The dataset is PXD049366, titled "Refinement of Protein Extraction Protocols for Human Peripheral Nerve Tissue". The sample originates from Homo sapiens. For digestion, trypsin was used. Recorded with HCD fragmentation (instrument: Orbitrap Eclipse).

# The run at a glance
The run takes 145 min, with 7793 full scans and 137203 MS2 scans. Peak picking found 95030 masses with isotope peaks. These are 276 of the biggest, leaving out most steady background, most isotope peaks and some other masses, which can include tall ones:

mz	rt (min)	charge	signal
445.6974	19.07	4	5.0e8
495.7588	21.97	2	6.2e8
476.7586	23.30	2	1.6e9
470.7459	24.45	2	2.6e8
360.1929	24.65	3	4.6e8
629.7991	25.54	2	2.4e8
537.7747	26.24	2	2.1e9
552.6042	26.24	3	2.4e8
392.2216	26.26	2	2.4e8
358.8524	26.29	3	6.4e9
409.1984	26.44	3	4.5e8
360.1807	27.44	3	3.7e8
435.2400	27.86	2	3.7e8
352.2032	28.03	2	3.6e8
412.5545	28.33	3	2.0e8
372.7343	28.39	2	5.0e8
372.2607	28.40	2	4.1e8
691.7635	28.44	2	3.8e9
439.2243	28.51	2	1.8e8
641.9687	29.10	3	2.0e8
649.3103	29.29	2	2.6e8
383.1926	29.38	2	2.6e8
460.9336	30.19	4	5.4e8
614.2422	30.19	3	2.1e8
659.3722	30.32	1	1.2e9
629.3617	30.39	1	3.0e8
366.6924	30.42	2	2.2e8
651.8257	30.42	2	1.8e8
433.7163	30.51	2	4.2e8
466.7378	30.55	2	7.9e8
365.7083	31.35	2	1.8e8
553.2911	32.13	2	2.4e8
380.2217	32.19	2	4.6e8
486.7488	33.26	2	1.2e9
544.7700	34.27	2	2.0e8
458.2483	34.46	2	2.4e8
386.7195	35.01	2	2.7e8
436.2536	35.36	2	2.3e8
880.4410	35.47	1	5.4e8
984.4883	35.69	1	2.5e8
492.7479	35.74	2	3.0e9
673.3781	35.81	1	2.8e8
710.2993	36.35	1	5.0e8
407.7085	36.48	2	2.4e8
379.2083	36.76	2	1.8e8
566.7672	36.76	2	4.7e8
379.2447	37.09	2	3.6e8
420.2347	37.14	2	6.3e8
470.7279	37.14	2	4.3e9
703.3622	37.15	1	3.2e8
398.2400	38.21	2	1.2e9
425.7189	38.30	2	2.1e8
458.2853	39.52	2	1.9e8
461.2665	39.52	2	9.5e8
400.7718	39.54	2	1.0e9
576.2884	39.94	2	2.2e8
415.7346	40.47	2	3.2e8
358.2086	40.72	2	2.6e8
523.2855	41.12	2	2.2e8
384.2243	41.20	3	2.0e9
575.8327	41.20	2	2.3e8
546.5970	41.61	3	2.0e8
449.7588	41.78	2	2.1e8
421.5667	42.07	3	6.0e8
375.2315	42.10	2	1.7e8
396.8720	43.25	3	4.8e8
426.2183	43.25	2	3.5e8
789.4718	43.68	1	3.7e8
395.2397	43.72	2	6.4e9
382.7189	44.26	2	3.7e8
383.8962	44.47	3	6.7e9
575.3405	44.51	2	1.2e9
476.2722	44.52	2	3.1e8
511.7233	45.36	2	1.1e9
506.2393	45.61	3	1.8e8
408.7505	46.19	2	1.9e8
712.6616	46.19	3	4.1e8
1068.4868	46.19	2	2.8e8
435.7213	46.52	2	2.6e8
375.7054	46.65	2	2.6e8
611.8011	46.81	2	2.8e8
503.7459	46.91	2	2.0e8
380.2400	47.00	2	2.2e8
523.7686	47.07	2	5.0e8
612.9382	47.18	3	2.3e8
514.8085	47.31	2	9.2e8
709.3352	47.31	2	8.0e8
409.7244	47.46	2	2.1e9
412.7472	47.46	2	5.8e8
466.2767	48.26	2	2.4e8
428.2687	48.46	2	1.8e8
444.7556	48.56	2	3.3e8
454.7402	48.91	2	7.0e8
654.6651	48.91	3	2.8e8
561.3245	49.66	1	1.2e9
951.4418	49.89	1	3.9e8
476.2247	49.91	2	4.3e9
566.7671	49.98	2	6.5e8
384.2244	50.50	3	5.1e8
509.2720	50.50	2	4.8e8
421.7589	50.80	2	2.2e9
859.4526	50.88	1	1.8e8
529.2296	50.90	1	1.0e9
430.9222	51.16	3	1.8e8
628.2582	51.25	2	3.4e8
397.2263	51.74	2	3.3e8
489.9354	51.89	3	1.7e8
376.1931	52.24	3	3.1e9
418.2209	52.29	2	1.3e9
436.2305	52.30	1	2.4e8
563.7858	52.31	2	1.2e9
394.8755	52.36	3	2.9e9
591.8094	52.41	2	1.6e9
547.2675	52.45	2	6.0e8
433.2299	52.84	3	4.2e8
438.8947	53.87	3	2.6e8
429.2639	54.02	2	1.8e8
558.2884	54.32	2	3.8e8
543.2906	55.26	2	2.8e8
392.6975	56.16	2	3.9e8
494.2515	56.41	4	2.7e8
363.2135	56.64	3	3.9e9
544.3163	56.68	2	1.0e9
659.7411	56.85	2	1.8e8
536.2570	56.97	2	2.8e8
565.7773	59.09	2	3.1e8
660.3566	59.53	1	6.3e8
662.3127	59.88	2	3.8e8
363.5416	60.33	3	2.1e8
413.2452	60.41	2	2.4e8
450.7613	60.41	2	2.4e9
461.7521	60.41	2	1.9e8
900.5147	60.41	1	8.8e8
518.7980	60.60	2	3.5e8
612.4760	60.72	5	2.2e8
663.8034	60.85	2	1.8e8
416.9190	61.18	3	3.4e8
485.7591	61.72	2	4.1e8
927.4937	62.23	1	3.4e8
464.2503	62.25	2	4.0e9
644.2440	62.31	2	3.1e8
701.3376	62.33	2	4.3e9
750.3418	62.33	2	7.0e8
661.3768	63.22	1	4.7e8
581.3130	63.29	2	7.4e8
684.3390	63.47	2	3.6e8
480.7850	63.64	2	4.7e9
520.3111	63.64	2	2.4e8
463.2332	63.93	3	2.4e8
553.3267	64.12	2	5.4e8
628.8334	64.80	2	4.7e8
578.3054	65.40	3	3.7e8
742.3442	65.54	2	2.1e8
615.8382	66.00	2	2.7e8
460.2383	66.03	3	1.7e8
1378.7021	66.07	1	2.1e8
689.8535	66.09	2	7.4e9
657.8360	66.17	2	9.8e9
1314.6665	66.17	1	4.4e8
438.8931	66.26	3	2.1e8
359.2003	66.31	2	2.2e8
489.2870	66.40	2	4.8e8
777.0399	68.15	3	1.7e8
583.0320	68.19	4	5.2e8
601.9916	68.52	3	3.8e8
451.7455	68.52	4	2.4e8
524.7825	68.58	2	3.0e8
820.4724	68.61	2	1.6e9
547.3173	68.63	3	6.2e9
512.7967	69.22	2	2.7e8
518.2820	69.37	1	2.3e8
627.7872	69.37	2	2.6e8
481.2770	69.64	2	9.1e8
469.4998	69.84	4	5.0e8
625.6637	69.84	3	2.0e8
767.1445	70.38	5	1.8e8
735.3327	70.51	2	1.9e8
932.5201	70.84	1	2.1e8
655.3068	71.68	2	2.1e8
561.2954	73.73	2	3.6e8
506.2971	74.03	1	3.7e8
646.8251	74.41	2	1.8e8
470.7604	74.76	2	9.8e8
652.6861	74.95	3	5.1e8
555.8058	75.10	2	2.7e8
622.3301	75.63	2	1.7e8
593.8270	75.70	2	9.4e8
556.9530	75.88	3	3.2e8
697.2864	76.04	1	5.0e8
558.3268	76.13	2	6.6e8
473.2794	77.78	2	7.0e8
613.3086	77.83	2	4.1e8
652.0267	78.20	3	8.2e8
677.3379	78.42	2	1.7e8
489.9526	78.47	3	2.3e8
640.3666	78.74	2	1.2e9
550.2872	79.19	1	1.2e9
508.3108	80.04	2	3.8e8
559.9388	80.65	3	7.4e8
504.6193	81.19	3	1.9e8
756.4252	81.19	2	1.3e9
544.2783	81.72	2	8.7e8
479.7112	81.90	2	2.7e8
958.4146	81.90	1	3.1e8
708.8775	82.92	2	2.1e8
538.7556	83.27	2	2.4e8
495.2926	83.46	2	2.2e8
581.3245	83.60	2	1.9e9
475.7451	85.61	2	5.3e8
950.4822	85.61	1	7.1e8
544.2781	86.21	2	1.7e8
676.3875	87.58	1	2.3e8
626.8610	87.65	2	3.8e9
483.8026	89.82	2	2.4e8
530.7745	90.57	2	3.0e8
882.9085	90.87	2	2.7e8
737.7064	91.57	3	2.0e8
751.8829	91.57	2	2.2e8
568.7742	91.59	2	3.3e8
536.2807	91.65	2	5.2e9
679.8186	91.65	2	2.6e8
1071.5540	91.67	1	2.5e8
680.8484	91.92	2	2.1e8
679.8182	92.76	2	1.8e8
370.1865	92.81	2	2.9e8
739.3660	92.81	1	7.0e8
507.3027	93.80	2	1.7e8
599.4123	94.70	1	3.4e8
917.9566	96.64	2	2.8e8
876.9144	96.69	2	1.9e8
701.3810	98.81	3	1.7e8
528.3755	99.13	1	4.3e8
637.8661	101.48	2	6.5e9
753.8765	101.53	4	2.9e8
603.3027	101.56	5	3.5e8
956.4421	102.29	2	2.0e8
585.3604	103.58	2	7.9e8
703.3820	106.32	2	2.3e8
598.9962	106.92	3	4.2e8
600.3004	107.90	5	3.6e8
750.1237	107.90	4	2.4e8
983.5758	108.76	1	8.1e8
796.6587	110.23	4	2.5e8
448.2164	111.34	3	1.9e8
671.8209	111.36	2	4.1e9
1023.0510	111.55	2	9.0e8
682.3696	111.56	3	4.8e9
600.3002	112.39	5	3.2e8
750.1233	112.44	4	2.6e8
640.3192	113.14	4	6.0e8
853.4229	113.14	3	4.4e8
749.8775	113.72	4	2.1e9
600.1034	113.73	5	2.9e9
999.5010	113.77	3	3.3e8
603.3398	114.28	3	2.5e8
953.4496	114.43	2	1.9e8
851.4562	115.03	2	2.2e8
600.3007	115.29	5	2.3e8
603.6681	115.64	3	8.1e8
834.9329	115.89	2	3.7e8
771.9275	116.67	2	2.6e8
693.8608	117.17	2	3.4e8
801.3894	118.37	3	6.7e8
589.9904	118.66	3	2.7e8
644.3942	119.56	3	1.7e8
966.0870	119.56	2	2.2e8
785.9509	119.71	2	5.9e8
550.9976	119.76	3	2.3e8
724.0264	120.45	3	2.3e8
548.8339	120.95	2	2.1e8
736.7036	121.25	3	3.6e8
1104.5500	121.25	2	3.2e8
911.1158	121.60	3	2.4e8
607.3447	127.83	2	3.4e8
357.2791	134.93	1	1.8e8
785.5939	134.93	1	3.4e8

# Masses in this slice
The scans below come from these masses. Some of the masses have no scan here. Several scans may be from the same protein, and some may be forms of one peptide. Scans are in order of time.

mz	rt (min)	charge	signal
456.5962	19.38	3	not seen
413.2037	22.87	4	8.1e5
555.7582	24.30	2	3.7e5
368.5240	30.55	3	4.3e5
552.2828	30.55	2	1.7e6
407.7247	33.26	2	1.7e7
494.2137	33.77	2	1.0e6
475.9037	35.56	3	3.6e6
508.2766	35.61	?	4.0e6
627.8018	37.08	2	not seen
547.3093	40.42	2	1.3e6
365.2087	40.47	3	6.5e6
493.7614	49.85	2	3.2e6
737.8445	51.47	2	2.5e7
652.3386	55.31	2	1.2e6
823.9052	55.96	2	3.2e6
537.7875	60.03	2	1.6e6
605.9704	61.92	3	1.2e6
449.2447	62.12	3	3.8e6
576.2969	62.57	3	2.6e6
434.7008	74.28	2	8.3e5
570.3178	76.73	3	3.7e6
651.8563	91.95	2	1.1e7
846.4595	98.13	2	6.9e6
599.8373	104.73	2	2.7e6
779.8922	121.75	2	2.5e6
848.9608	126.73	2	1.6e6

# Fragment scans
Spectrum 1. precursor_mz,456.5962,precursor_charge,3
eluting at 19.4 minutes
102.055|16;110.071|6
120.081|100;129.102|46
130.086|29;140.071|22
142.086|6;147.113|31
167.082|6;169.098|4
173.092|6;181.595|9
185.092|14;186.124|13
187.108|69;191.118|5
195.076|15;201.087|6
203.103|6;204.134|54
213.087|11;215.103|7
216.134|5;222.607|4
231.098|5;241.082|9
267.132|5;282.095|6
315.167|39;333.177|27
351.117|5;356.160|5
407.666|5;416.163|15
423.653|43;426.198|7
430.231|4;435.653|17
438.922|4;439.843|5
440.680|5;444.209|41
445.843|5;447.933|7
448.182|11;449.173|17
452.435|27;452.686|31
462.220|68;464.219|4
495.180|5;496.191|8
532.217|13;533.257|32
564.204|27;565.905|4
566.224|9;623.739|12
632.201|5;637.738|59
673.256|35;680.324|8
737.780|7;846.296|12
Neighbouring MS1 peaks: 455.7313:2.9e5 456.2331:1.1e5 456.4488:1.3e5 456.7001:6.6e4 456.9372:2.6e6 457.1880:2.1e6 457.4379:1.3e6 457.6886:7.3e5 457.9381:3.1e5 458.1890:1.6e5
Labelled peaks: no assignments
Plausible peptides: no reliable match

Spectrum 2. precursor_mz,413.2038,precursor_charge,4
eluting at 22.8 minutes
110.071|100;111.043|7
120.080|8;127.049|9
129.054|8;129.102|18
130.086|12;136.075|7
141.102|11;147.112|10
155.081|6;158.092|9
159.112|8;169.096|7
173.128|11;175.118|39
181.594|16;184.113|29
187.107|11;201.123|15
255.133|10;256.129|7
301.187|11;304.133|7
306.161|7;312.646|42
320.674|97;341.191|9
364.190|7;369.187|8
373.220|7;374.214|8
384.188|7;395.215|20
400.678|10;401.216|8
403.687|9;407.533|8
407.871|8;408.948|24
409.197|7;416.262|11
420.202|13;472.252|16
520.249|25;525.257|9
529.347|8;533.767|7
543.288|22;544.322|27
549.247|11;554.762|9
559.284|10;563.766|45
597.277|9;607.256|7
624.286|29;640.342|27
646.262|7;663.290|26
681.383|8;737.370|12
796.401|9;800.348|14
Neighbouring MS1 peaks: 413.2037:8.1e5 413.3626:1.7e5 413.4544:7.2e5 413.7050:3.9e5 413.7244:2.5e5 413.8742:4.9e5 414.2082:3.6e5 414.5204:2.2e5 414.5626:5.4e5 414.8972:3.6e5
Labelled peaks:
175.118 y1
306.161 y2
420.202 y3
549.247 y4
663.290 y5
800.348 y6
400.678 y6²⁺
395.215 b3
255.133 b4²⁺
624.286 b5
312.646 b5²⁺
737.370 b6
369.187 b6²⁺
158.092 y1-NH3
646.262 y5-NH3
607.256 b5-NH3
304.133 b5-NH3²⁺
408.948 p-NH3⁴⁺
110.071 H immonium
409.197 p-NH3⁴⁺ iso1
Plausible peptides:
  RTHNDIIHNENMR | 0.99

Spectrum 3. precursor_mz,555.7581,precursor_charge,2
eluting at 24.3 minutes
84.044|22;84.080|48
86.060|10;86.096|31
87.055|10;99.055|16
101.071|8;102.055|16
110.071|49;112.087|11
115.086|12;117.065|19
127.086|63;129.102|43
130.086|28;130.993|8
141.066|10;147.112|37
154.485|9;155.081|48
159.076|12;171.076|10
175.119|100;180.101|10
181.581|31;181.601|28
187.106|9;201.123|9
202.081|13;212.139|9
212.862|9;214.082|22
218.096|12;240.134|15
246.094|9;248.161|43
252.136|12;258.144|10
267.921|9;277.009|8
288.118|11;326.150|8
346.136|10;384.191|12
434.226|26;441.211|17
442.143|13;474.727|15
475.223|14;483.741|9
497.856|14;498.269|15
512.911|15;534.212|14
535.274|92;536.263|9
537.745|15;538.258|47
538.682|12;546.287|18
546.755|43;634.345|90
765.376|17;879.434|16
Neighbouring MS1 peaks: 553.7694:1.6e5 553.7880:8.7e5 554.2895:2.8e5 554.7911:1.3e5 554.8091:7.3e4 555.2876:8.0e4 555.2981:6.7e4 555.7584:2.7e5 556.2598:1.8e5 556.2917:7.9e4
Labelled peaks:
147.112 y1
248.161 y2
434.226 y4
535.274 y5
634.345 y6
765.376 y7
879.434 y8
483.741 y9²⁺
346.136 b4
129.102 y1-H2O
130.086 y1-NH3
474.727 y9-H2O²⁺
475.223 y9-NH3²⁺
214.082 b3-H2O
117.065 a2
546.755 p-H2O²⁺
240.134 VTG-H2O internal
258.144 VTG internal
288.118 TGE internal
84.044 E-H2O immonium
84.080 K-NH3 immonium
87.055 N immonium
102.055 E immonium
Plausible peptides:
  GSSNMVTGETK | 0.99

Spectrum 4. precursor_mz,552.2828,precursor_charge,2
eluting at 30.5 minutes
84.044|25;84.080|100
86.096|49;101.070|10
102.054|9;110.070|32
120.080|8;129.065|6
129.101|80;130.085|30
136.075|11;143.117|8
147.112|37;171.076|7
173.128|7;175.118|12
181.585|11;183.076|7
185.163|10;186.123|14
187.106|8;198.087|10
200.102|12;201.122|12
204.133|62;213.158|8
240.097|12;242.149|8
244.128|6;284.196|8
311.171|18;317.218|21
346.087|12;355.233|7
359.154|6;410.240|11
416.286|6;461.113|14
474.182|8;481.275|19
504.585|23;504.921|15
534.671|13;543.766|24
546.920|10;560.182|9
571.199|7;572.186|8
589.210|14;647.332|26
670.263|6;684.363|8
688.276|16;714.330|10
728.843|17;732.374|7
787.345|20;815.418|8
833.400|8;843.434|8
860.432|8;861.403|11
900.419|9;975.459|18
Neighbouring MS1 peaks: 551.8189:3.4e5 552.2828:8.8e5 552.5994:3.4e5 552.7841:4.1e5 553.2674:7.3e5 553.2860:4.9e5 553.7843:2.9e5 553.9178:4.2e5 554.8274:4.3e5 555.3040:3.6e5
Labelled peaks:
147.112 y1
204.133 y2
317.218 y3
416.286 y4
860.432 y8
975.459 y9
244.128 b2
359.154 b3
474.182 b4
589.210 b5
688.276 b6
787.345 b7
900.419 b8
129.101 y1-H2O
130.085 y1-NH3
186.123 y2-H2O
187.106 y2-NH3
571.199 b5-H2O
572.186 b5-NH3
670.263 b6-H2O
543.766 p-NH3²⁺
346.087 DDD internal
461.113 DDDD internal
84.080 K-NH3 immonium
86.096 L/I immonium
Plausible peptides:
  KDDDDVVIGK | 0.99

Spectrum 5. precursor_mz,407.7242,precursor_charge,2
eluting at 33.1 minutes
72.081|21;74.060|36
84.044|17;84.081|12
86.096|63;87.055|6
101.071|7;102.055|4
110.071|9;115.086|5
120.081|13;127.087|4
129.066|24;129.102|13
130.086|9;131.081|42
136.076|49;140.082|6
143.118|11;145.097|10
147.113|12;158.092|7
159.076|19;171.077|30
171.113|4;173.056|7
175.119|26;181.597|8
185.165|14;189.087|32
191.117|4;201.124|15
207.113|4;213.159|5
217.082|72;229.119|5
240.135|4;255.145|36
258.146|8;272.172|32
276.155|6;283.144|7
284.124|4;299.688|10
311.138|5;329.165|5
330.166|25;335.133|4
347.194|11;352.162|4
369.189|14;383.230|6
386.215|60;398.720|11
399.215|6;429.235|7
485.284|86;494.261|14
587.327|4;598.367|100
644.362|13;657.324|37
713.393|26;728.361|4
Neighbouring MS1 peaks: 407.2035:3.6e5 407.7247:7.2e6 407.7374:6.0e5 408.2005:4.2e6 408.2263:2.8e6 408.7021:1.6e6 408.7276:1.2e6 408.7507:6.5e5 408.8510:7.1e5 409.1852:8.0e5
Labelled peaks:
175.119 y1
272.172 y2
386.215 y3
485.284 y4
598.367 y5
299.688 y5²⁺
713.393 y6
217.082 b2
330.166 b3
429.235 b4
158.092 y1-NH3
255.145 y2-NH3
369.189 y3-NH3
74.060 a1
189.087 a2
398.720 p-H2O²⁺
399.215 p-NH3²⁺
185.165 LV-CO internal
201.124 DL-CO internal
213.159 LV internal
229.119 DL internal
72.081 V immonium
86.096 L/I immonium
87.055 N immonium
Plausible peptides:
  TDLVNPR | 0.99

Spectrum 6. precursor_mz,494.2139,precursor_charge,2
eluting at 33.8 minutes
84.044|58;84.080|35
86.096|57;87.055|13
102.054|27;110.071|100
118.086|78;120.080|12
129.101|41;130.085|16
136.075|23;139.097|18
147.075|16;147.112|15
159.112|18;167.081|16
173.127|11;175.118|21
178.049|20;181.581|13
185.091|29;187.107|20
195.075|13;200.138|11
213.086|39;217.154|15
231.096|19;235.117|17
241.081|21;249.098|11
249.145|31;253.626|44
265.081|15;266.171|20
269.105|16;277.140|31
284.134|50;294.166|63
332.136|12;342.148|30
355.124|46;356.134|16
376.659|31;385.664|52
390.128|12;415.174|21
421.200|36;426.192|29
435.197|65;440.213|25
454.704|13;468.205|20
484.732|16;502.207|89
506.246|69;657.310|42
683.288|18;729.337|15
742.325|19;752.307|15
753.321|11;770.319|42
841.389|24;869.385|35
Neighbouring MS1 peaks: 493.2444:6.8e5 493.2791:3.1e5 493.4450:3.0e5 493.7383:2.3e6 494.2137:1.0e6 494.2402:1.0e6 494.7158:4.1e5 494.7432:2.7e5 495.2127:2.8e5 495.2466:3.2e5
Labelled peaks:
147.075 y1
284.134 y2
415.174 y3
502.207 y4
729.337 y6
241.081 b2-H2O
355.124 b3-H2O
468.205 b4-H2O
102.054 a1
231.096 a2
356.134 SMH internal
84.044 E-H2O immonium
86.096 L/I immonium
87.055 N immonium
110.071 H immonium
Plausible peptides:
  EENLSMHQ | 0.99

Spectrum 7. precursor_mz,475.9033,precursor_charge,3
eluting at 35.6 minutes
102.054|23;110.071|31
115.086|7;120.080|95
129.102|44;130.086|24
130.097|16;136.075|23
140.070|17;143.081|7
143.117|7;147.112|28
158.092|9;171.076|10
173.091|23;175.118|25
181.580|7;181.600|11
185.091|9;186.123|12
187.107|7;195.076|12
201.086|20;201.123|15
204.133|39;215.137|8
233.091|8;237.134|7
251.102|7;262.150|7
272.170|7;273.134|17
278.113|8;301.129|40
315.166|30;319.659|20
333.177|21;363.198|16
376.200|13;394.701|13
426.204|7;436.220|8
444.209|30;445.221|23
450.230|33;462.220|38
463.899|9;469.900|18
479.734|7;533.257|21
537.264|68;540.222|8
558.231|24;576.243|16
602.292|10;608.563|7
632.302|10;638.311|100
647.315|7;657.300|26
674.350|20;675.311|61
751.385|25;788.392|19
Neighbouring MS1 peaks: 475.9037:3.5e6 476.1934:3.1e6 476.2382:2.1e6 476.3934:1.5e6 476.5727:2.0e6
Labelled peaks:
175.118 y1
363.198 y3
450.230 y4
537.264 y5
638.311 y6
319.659 y6²⁺
751.385 y7
376.200 y7²⁺
301.129 b2
576.243 b5
675.311 b6
788.392 b7
394.701 b7²⁺
445.221 b8²⁺
158.092 y1-NH3
558.231 b5-H2O
657.300 b6-H2O
436.220 b8-H2O²⁺
479.734 b9-H2O²⁺
273.134 a2
647.315 a6
469.900 p-H2O³⁺
187.107 SV internal
215.137 IT internal
233.091 YS-H2O internal
251.102 YS internal
110.071 H immonium
136.075 Y immonium
Plausible peptides:
  HYSTSVITSSSTR | 0.99

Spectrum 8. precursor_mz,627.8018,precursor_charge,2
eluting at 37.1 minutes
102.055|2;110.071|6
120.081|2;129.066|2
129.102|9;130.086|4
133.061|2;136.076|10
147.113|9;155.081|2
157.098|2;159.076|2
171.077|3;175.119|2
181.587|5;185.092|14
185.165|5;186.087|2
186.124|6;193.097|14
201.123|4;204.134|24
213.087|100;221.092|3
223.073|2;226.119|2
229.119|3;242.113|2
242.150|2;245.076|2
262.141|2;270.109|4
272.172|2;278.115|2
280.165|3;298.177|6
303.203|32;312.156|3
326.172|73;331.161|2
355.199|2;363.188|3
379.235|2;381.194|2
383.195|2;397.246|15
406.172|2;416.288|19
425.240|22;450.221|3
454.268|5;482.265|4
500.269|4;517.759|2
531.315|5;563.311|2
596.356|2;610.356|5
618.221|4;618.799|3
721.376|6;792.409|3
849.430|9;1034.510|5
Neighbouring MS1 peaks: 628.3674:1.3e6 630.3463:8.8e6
Labelled peaks:
147.113 y1
262.141 y2
363.188 y3
450.221 y4
563.311 y5
721.376 y7
792.409 y8
849.430 y9
1034.510 y11
517.759 y11²⁺
221.092 b2
278.115 b3
406.172 b4
129.102 y1-H2O
130.086 y1-NH3
193.097 a2
618.799 p-H2O²⁺
136.076 Y immonium
Plausible peptides:
  GYGQGAGTLSTDK | 0.99

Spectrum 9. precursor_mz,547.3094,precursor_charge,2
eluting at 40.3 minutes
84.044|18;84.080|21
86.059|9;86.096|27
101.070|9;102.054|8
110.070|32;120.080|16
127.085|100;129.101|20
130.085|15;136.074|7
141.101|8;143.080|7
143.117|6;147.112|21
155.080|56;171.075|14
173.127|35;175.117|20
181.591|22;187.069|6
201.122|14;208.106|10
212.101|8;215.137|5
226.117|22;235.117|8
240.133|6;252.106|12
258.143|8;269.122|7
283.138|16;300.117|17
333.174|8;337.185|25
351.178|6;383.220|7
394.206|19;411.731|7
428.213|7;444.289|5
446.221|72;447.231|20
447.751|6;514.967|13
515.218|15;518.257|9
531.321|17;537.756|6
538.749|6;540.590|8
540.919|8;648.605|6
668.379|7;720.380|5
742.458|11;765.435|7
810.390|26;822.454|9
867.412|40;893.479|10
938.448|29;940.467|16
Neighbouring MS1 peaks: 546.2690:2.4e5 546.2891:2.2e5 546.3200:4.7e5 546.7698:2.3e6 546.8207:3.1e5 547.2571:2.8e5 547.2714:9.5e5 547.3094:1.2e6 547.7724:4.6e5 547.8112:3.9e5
Labelled peaks:
175.117 y1
444.289 y4
531.321 y5
668.379 y6
765.435 y7
383.220 y7²⁺
822.454 y8
411.731 y8²⁺
893.479 y9
201.122 b2
173.127 a2
86.096 L/I immonium
110.070 H immonium
Plausible peptides:
  SLAGPHSIVGR | 0.95

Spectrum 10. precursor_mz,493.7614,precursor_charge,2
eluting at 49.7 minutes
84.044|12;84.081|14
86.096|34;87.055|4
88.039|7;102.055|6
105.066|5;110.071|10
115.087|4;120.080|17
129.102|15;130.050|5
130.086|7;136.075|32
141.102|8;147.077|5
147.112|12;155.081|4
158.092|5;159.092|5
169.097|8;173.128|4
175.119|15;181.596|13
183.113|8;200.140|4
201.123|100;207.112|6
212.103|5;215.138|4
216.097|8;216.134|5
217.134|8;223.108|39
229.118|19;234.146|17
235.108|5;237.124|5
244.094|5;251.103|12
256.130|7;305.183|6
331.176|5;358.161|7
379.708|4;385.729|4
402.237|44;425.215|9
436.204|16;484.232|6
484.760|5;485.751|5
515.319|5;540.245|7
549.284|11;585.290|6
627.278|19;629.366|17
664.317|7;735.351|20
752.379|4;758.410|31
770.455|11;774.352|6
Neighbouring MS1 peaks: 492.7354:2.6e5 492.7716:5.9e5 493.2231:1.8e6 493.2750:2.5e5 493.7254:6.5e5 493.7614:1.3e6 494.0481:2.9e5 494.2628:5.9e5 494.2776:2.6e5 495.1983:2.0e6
Labelled peaks:
147.112 y1
234.146 y2
305.183 y3
402.237 y4
515.319 y5
629.366 y6
758.410 y7
379.708 y7²⁺
229.118 b2
358.161 b3
585.290 b5
129.102 y1-H2O
130.086 y1-NH3
216.134 y2-H2O
88.039 a1
201.123 a2
484.760 p-H2O²⁺
141.102 PA-CO internal
169.097 PA internal
216.097 EN-CO internal
244.094 EN internal
256.130 PAS internal
84.044 E-H2O immonium
84.081 K-NH3 immonium
86.096 L/I immonium
87.055 N immonium
102.055 E immonium
Plausible peptides:
  DLENLPASK | 0.99

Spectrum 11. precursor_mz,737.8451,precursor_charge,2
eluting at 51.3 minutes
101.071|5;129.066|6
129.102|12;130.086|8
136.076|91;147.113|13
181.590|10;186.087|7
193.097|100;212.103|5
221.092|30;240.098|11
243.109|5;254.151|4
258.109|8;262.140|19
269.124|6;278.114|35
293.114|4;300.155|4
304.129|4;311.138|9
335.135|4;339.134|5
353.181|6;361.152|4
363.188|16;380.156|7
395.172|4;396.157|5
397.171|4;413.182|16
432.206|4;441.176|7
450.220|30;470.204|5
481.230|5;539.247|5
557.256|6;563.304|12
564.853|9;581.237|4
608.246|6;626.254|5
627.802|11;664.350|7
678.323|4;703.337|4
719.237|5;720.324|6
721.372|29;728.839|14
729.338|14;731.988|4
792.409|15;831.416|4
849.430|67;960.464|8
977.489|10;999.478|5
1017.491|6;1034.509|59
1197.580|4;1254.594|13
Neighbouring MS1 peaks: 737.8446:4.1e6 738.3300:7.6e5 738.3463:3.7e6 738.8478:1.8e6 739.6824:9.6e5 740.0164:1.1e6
Relative to scan 8, the neutral mass is about 220.09 Da heavier. The peaks in common include that scan's y2, y3, y4, y5, y7, y8, y9 and y11. Moved by the same mass, divided by the ion's charge: that scan's b4 to 626.254 (b6 here), y11²⁺ to 627.802 (y13²⁺ here).
Labelled peaks:
147.113 y1
262.140 y2
363.188 y3
450.220 y4
563.304 y5
664.350 y6
721.372 y7
792.409 y8
849.430 y9
977.489 y10
1034.509 y11
1197.580 y12
1254.594 y13
627.802 y13²⁺
221.092 b2
278.114 b3
441.176 b4
626.254 b6
129.102 y1-H2O
130.086 y1-NH3
432.206 y4-H2O
831.416 y9-H2O
960.464 y10-NH3
1017.491 y11-NH3
608.246 b6-H2O
193.097 a2
413.182 a4
728.839 p-H2O²⁺
129.066 GA internal
186.087 GQ internal
243.109 GQG internal
101.071 Q immonium
136.076 Y immonium
729.338 p-H2O²⁺ iso1
Plausible peptides:
  GYGYGQGAGTLSTDK | 0.99

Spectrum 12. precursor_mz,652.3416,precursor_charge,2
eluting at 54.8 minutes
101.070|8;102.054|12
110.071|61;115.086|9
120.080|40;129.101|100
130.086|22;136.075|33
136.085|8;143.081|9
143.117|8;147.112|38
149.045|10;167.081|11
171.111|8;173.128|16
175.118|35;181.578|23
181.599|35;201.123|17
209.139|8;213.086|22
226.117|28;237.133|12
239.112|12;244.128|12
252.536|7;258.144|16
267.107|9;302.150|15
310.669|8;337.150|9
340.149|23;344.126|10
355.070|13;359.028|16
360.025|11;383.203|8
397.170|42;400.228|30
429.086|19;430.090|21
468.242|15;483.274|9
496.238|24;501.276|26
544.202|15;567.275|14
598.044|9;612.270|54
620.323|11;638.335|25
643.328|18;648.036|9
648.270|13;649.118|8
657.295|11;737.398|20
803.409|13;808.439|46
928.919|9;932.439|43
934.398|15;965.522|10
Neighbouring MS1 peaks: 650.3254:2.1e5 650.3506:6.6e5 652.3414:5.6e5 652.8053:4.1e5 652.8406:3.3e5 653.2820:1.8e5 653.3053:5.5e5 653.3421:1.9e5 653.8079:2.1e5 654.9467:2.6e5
Labelled peaks:
175.118 y1
400.228 y3
501.276 y4
638.335 y5
737.398 y6
808.439 y7
340.149 b3
397.170 b4
496.238 b5
567.275 b6
803.409 b8
383.203 y3-NH3
620.323 y5-H2O
213.086 a2
468.242 a5
643.328 p-H2O²⁺
101.070 Q immonium
102.054 E immonium
110.071 H immonium
Plausible peptides:
  [Gln->pyro-Glu]-QEVGVAVHTPQR | 0.99

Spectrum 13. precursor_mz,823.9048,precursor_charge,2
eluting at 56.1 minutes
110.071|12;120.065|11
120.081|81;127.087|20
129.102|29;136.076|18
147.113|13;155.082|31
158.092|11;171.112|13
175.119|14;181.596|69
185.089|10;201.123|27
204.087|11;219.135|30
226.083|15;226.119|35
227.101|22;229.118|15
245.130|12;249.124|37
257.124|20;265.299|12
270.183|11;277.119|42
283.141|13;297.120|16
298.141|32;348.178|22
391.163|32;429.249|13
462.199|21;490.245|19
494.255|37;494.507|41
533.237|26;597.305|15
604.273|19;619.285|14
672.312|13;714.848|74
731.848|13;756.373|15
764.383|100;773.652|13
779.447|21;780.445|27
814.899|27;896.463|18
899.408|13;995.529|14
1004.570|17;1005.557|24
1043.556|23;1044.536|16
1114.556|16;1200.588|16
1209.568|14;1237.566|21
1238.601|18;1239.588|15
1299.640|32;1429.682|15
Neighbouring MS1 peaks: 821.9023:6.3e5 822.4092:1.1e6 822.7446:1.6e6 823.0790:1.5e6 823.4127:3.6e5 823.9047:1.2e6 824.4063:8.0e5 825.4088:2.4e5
Labelled peaks:
120.065 y1
219.135 y2
348.178 y3
1043.556 y10
277.119 b2
391.163 b3
462.199 b4
533.237 b5
604.273 b6
1200.588 b12
1299.640 b13
714.848 b14²⁺
764.383 b15²⁺
201.123 y2-H2O
249.124 a2
814.899 p-H2O²⁺
171.112 AV internal
227.101 PE internal
229.118 VE internal
257.124 NAA internal
298.141 PEA internal
120.081 F immonium
Plausible peptides:
  FENAAAGNKPEAVEVT | 0.99

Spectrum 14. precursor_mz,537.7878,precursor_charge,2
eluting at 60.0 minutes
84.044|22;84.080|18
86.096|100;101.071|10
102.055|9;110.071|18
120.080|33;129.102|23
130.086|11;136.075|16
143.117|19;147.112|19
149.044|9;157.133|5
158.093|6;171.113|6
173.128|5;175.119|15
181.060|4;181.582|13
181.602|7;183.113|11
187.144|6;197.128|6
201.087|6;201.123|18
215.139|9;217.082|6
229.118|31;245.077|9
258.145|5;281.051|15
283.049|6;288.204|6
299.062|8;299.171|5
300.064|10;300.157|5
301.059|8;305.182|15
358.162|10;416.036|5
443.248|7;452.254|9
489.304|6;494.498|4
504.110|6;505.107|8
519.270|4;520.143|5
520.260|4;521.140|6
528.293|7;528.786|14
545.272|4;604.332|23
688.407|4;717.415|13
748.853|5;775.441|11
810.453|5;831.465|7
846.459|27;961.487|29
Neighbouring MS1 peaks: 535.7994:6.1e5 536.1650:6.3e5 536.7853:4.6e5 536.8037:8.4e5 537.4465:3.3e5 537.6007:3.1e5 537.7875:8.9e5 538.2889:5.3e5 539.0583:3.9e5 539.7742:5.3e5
Labelled peaks:
147.112 y1
305.182 y3
489.304 y5
604.332 y6
717.415 y7
846.459 y8
961.487 y9
229.118 b2
358.162 b3
129.102 y1-H2O
130.086 y1-NH3
201.123 a2
528.786 p-H2O²⁺
143.117 IG-CO internal
171.113 IG internal
217.082 DE-CO internal
245.077 DE internal
300.157 LDA internal
84.044 E-H2O immonium
84.080 K-NH3 immonium
86.096 L/I immonium
102.055 E immonium
Plausible peptides:
  IDELDAIGTK | 0.50
  IDEIDAIGTK | 0.50
Mass alone cannot separate the I and L versions.

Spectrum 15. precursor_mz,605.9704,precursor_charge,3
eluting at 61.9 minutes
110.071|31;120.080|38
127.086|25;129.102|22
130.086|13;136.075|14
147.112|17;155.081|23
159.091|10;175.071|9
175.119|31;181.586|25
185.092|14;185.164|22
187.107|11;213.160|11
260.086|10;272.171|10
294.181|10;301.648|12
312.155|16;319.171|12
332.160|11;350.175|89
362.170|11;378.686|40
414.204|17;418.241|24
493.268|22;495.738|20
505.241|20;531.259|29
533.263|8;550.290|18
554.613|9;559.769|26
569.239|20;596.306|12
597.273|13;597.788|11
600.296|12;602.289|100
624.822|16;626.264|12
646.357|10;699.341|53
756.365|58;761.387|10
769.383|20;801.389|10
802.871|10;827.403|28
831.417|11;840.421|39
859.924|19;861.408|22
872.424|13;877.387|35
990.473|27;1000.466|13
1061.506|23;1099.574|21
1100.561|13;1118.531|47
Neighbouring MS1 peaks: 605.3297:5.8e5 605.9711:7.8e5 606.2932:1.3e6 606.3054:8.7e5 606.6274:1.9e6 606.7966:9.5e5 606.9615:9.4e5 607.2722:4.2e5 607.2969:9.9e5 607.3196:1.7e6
Labelled peaks:
175.119 y1
418.241 y4
533.263 y5
646.357 y6
761.387 y7
1099.574 y11
550.290 y11²⁺
831.417 y17²⁺
554.613 y17³⁺
859.924 y18²⁺
155.081 b2
127.086 a2
600.296 p-NH3³⁺
110.071 H immonium
Plausible peptides:
  PGPGSPSHPGALDLDGVSR | 0.90

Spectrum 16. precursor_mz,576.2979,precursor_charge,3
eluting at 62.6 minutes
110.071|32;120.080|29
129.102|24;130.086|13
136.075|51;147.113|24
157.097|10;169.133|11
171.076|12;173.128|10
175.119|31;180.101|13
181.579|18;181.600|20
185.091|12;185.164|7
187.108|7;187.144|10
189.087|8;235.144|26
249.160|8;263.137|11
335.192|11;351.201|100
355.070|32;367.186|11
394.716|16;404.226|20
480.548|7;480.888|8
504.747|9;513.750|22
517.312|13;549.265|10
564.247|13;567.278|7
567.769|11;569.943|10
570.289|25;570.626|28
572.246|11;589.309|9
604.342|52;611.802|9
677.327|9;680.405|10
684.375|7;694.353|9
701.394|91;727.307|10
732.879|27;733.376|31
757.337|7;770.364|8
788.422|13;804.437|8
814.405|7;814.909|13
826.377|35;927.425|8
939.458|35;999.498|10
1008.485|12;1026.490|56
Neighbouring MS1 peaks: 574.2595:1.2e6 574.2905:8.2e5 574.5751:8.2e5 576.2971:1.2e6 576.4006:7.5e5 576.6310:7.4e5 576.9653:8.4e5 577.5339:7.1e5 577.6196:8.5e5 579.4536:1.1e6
Labelled peaks:
175.119 y1
404.226 y3
517.312 y4
604.342 y5
701.394 y6
351.201 y6²⁺
788.422 y7
394.716 y7²⁺
732.879 y12²⁺
814.405 y13²⁺
263.137 b2
826.377 b6
939.458 b7
1026.490 b8
513.750 b8²⁺
684.375 y6-NH3
999.498 y9-NH3
1008.485 b8-H2O
504.747 b8-H2O²⁺
235.144 a2
570.289 p-H2O³⁺
570.626 p-NH3³⁺
157.097 SP-CO internal
185.091 SP internal
136.075 Y immonium
733.376 y12²⁺ iso1
814.909 y13²⁺ iso1
Plausible peptides:
  VYYREDLSPSITQR | 0.99

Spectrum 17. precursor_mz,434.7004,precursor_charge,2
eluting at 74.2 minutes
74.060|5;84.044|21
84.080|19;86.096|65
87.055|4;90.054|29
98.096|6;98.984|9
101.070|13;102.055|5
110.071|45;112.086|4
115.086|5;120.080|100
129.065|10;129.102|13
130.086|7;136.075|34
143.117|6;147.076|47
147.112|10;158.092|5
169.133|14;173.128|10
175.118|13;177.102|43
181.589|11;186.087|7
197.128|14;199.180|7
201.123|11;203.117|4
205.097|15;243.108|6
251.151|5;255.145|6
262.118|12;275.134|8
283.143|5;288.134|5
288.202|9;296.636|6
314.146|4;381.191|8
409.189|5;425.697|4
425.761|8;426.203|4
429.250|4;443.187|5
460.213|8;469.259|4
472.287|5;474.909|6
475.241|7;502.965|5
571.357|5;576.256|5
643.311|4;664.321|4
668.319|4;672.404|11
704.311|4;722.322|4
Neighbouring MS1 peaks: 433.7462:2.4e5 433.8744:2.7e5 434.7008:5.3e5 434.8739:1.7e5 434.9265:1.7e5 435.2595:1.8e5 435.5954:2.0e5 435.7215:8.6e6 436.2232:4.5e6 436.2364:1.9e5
Labelled peaks:
90.054 y1
147.076 y2
275.134 y4
460.213 y6
205.097 b2
262.118 b3
409.189 b4
722.322 b8
129.065 y2-H2O
443.187 y6-NH3
576.256 b6-H2O
704.311 b8-H2O
177.102 a2
381.191 a4
425.697 p-H2O²⁺
186.087 GAG internal
243.108 GQG internal
314.146 GQGA internal
84.044 Q-NH3 immonium
101.070 Q immonium
120.080 F immonium
426.203 p-H2O²⁺ iso1
Plausible peptides:
  GFGFGQGAGA | 0.99

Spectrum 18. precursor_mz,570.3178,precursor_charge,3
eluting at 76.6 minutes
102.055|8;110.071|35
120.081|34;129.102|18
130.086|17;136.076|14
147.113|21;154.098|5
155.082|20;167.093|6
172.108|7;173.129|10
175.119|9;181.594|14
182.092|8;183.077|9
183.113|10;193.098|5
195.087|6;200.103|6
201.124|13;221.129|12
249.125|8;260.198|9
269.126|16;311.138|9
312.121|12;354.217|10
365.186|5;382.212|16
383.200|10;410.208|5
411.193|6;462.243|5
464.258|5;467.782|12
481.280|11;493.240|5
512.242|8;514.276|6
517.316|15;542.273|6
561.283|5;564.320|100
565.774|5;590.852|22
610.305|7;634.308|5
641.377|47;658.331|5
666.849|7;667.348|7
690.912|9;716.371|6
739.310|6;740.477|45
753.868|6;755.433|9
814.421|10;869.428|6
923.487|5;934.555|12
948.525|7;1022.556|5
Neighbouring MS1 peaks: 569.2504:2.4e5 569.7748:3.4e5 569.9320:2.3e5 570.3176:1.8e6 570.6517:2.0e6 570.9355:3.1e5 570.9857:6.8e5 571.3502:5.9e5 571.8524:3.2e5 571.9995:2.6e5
Labelled peaks:
147.113 y1
260.198 y2
740.477 y7
934.555 y9
467.782 y9²⁺
517.316 y10²⁺
590.852 y11²⁺
641.377 y12²⁺
690.912 y13²⁺
755.433 y14²⁺
200.103 b2
129.102 y1-H2O
130.086 y1-NH3
182.092 b2-H2O
183.077 b2-NH3
311.138 b3-H2O
312.121 b3-NH3
410.208 b4-H2O
411.193 b4-NH3
512.242 b5-NH3
658.331 b6-H2O
814.421 b8-H2O
610.305 b12-H2O²⁺
666.849 b13-H2O²⁺
172.108 a2
564.320 p-H2O³⁺
155.082 PG internal
173.129 VT-CO internal
183.113 VT-H2O internal
201.124 VT internal
221.129 TF-CO internal
249.125 TF internal
269.126 PGN internal
382.212 PGNL internal
481.280 PGNLV internal
102.055 E immonium
110.071 H immonium
120.081 F immonium
667.348 b13-H2O²⁺ iso1
Plausible peptides:
  QAEVTFVGHPGNLVIK | 0.99

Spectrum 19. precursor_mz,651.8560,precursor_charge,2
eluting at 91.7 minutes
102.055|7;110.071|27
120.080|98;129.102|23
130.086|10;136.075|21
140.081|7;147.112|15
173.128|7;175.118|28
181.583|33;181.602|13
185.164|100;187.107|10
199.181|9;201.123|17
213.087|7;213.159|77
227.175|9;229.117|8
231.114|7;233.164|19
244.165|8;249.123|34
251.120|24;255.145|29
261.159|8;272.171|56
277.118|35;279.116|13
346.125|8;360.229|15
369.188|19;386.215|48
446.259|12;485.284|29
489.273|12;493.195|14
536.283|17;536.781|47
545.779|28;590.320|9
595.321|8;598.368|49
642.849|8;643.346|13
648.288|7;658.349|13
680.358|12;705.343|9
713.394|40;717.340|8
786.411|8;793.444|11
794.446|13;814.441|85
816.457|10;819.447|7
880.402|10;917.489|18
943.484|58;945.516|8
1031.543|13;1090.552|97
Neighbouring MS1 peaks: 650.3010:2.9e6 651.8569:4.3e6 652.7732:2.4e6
Against scan 5, this peptide measures about 488.26 Da heavier. The peaks in common include scan 5's y1, y2, y3, y4, y5 and y6. Shifted by that mass: scan 5's b2 to 705.343 (b6 here), b4 to 917.489 (b8 here).
Labelled peaks:
175.118 y1
272.171 y2
386.215 y3
485.284 y4
598.368 y5
713.394 y6
814.441 y7
943.484 y8
1090.552 y9
545.779 y9²⁺
213.159 b2
360.229 b3
489.273 b4
590.320 b5
705.343 b6
917.489 b8
1031.543 b9
255.145 y2-NH3
369.188 y3-NH3
536.781 y9-H2O²⁺
185.164 a2
642.849 p-H2O²⁺
643.346 p-NH3²⁺
201.123 DL-CO internal
229.117 DL internal
233.164 LF-CO internal
249.123 FE-CO internal
261.159 LF internal
277.118 FE internal
346.125 ETD internal
493.195 FETD internal
102.055 E immonium
120.080 F immonium
Plausible peptides:
  VLFETDLVNPR | 0.99

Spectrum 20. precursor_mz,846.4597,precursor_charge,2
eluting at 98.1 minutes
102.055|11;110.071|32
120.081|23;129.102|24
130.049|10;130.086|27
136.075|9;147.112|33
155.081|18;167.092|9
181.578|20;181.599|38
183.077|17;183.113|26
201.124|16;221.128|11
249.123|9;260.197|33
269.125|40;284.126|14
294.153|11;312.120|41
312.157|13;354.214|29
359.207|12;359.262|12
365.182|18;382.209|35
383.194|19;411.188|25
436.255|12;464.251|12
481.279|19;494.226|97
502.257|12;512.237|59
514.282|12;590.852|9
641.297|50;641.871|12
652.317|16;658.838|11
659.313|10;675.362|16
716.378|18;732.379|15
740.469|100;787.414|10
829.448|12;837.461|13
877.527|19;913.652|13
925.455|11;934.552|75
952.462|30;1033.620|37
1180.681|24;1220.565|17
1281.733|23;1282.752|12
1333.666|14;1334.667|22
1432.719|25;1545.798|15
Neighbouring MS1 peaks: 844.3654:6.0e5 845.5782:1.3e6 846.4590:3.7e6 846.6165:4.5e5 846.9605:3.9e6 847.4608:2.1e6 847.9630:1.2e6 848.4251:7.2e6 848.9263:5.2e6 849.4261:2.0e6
Compared with scan 18, the neutral mass is about 17.03 Da lighter. Recurring here: that scan's y1, y2, y7, y9 and y11²⁺. Shifted by that mass: scan 18's b2 to 183.077.
Labelled peaks:
147.112 y1
260.197 y2
359.262 y3
740.469 y7
877.527 y8
934.552 y9
1033.620 y10
1180.681 y11
590.852 y11²⁺
1281.733 y12
183.077 b2
312.120 b3
411.188 b4
512.237 b5
659.313 b6
952.462 b9
1220.565 b12
1333.666 b13
1432.719 b14
1545.798 b15
129.102 y1-H2O
130.086 y1-NH3
494.226 b5-H2O
641.297 b6-H2O
155.081 a2
284.126 a3
383.194 a4
837.461 p-H2O²⁺
183.113 VT-H2O internal
201.124 VT internal
221.128 TF-CO internal
249.123 TF internal
269.125 PGN internal
382.209 PGNL internal
481.279 PGNLV internal
102.055 E immonium
110.071 H immonium
120.081 F immonium
1334.667 b13 iso1
Plausible peptides:
  [Gln->pyro-Glu]-QAEVTFVGHPGNLVIK | 0.99

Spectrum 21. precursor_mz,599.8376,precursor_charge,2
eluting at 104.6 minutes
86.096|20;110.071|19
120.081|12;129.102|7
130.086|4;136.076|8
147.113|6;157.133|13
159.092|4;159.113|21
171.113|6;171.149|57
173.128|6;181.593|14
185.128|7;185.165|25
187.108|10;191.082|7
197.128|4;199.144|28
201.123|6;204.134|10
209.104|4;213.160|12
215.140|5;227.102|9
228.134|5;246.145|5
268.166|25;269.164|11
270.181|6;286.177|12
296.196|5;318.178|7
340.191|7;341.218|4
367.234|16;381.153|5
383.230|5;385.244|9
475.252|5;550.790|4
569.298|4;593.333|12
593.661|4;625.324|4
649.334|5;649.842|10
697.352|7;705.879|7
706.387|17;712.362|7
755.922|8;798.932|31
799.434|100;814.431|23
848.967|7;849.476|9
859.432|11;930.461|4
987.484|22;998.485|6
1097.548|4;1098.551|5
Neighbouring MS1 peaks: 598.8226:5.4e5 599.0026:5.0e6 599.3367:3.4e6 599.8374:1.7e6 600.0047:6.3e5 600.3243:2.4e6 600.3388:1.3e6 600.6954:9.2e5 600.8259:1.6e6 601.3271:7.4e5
Labelled peaks:
246.145 y2
475.252 y4
814.431 y7
185.128 b2
286.177 b3
385.244 b4
228.134 y2-H2O
268.166 b3-H2O
367.234 b4-H2O
593.333 b6-H2O
157.133 a2
86.096 L/I immonium
Plausible peptides:
  ALTVPELTQQV | 0.99

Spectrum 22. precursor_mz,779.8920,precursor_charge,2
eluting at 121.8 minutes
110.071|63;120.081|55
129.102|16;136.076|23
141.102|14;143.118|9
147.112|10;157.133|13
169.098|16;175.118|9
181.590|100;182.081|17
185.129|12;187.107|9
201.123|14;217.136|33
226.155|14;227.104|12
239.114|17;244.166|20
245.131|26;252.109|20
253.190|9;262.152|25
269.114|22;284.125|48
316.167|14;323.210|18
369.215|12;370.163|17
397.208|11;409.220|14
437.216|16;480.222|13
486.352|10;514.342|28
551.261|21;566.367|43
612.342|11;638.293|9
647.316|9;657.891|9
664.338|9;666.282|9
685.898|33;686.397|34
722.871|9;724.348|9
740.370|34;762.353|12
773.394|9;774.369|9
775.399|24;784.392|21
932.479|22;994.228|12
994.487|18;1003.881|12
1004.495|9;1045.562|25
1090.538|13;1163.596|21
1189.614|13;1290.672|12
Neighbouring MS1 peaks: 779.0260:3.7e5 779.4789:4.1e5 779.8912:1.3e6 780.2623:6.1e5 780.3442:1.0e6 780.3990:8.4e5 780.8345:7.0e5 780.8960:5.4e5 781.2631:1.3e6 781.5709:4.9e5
Labelled peaks:
182.081 y1
269.114 y2
370.163 y3
784.392 y7
185.129 b2
612.342 b6
775.399 b7
1090.538 b10
1189.614 b11
1290.672 b12
157.133 a2
316.167 PFA internal
120.081 F immonium
136.076 Y immonium
Plausible peptides:
  ALEGLQYPFAVTSY | 0.99

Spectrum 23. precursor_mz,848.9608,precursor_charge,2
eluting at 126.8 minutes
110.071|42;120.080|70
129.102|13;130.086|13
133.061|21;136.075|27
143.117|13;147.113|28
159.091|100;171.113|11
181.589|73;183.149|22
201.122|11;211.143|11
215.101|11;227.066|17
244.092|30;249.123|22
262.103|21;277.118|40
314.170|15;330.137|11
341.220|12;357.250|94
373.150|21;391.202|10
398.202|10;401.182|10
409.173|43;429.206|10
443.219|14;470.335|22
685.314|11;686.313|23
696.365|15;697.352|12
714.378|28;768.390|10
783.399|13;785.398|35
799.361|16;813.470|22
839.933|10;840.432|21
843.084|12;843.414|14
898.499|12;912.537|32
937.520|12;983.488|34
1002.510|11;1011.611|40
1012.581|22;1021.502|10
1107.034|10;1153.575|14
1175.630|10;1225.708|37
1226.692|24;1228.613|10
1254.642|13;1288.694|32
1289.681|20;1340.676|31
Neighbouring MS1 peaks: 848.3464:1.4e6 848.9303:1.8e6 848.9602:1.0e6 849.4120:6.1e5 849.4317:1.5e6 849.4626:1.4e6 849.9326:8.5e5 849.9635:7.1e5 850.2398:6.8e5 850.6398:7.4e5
Labelled peaks:
147.113 y1
357.250 y3
470.335 y4
813.470 y7
912.537 y8
1011.611 y9
1225.708 y11
373.150 b3
686.313 b6
785.398 b7
1340.676 b12
129.102 y1-H2O
130.086 y1-NH3
840.432 p-NH3²⁺
314.170 VDV internal
401.182 WVD internal
159.091 W immonium
Plausible peptides:
  GEWVDVVVDDLLPIK | 0.99

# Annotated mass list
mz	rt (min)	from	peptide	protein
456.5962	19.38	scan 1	unassigned	-
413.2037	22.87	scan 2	RTHNDIIHNENMR	EZR
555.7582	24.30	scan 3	GSSNMVTGETK	VAT1L
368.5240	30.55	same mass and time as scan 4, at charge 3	KDDDDVVIGK	ARPC2
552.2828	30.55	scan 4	KDDDDVVIGK	ARPC2
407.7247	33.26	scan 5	TDLVNPR	NID1 (or a close relative)
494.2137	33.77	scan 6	EENLSMHQ	TPM1 (or a close relative)
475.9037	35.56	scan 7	HYSTSVITSSSTR	NID1
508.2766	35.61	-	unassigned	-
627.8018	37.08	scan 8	GYGQGAGTLSTDK	CSRP1
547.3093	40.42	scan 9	SLAGPHSIVGR	SOD3
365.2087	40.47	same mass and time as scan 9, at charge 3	SLAGPHSIVGR	SOD3
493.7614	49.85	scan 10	DLENLPASK	ARPC2
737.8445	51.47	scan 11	GYGYGQGAGTLSTDK	CSRP1
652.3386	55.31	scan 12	[Gln->pyro-Glu]-QEVGVAVHTPQR	LAMA5
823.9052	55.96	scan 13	FENAAAGNKPEAVEVT	ARPC2
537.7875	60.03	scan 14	IDELDAIGTK (I or L uncertain)	PSMC3 (or a close relative)
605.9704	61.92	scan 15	PGPGSPSHPGALDLDGVSR	SH3PXD2B
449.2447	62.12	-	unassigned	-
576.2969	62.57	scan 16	VYYREDLSPSITQR	NID1
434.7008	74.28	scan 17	GFGFGQGAGA	CSRP1
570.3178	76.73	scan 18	QAEVTFVGHPGNLVIK	NID1
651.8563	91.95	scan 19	VLFETDLVNPR	NID1
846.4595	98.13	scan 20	[Gln->pyro-Glu]-QAEVTFVGHPGNLVIK	NID1
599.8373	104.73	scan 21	ALTVPELTQQV	TUBB
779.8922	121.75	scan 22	ALEGLQYPFAVTSY	NID1
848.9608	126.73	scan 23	GEWVDVVVDDLLPIK	CAPN1

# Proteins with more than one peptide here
- Scans 4, 10 and 13: 3 peptides of Actin-related protein 2/3 complex subunit 2 (ARPC2, O15144). These scans cover residues 19-34, 98-106 and 170-179 of its 300 residues.
- Scans 5, 7, 16, 18, 19, 20 and 22: 6 peptides of Nidogen-1 (NID1, P14543). These scans cover residues 120-133, 519-534, 575-587, 1057-1067 and 1146-1159 of its 1247 residues. 1 of the peptides could also come from a close relative.
- Scans 8, 11 and 17: 3 peptides of Cysteine and glycine-rich protein 1 (CSRP1, P21291). These scans cover residues 70-84 and 179-188 of its 193 residues.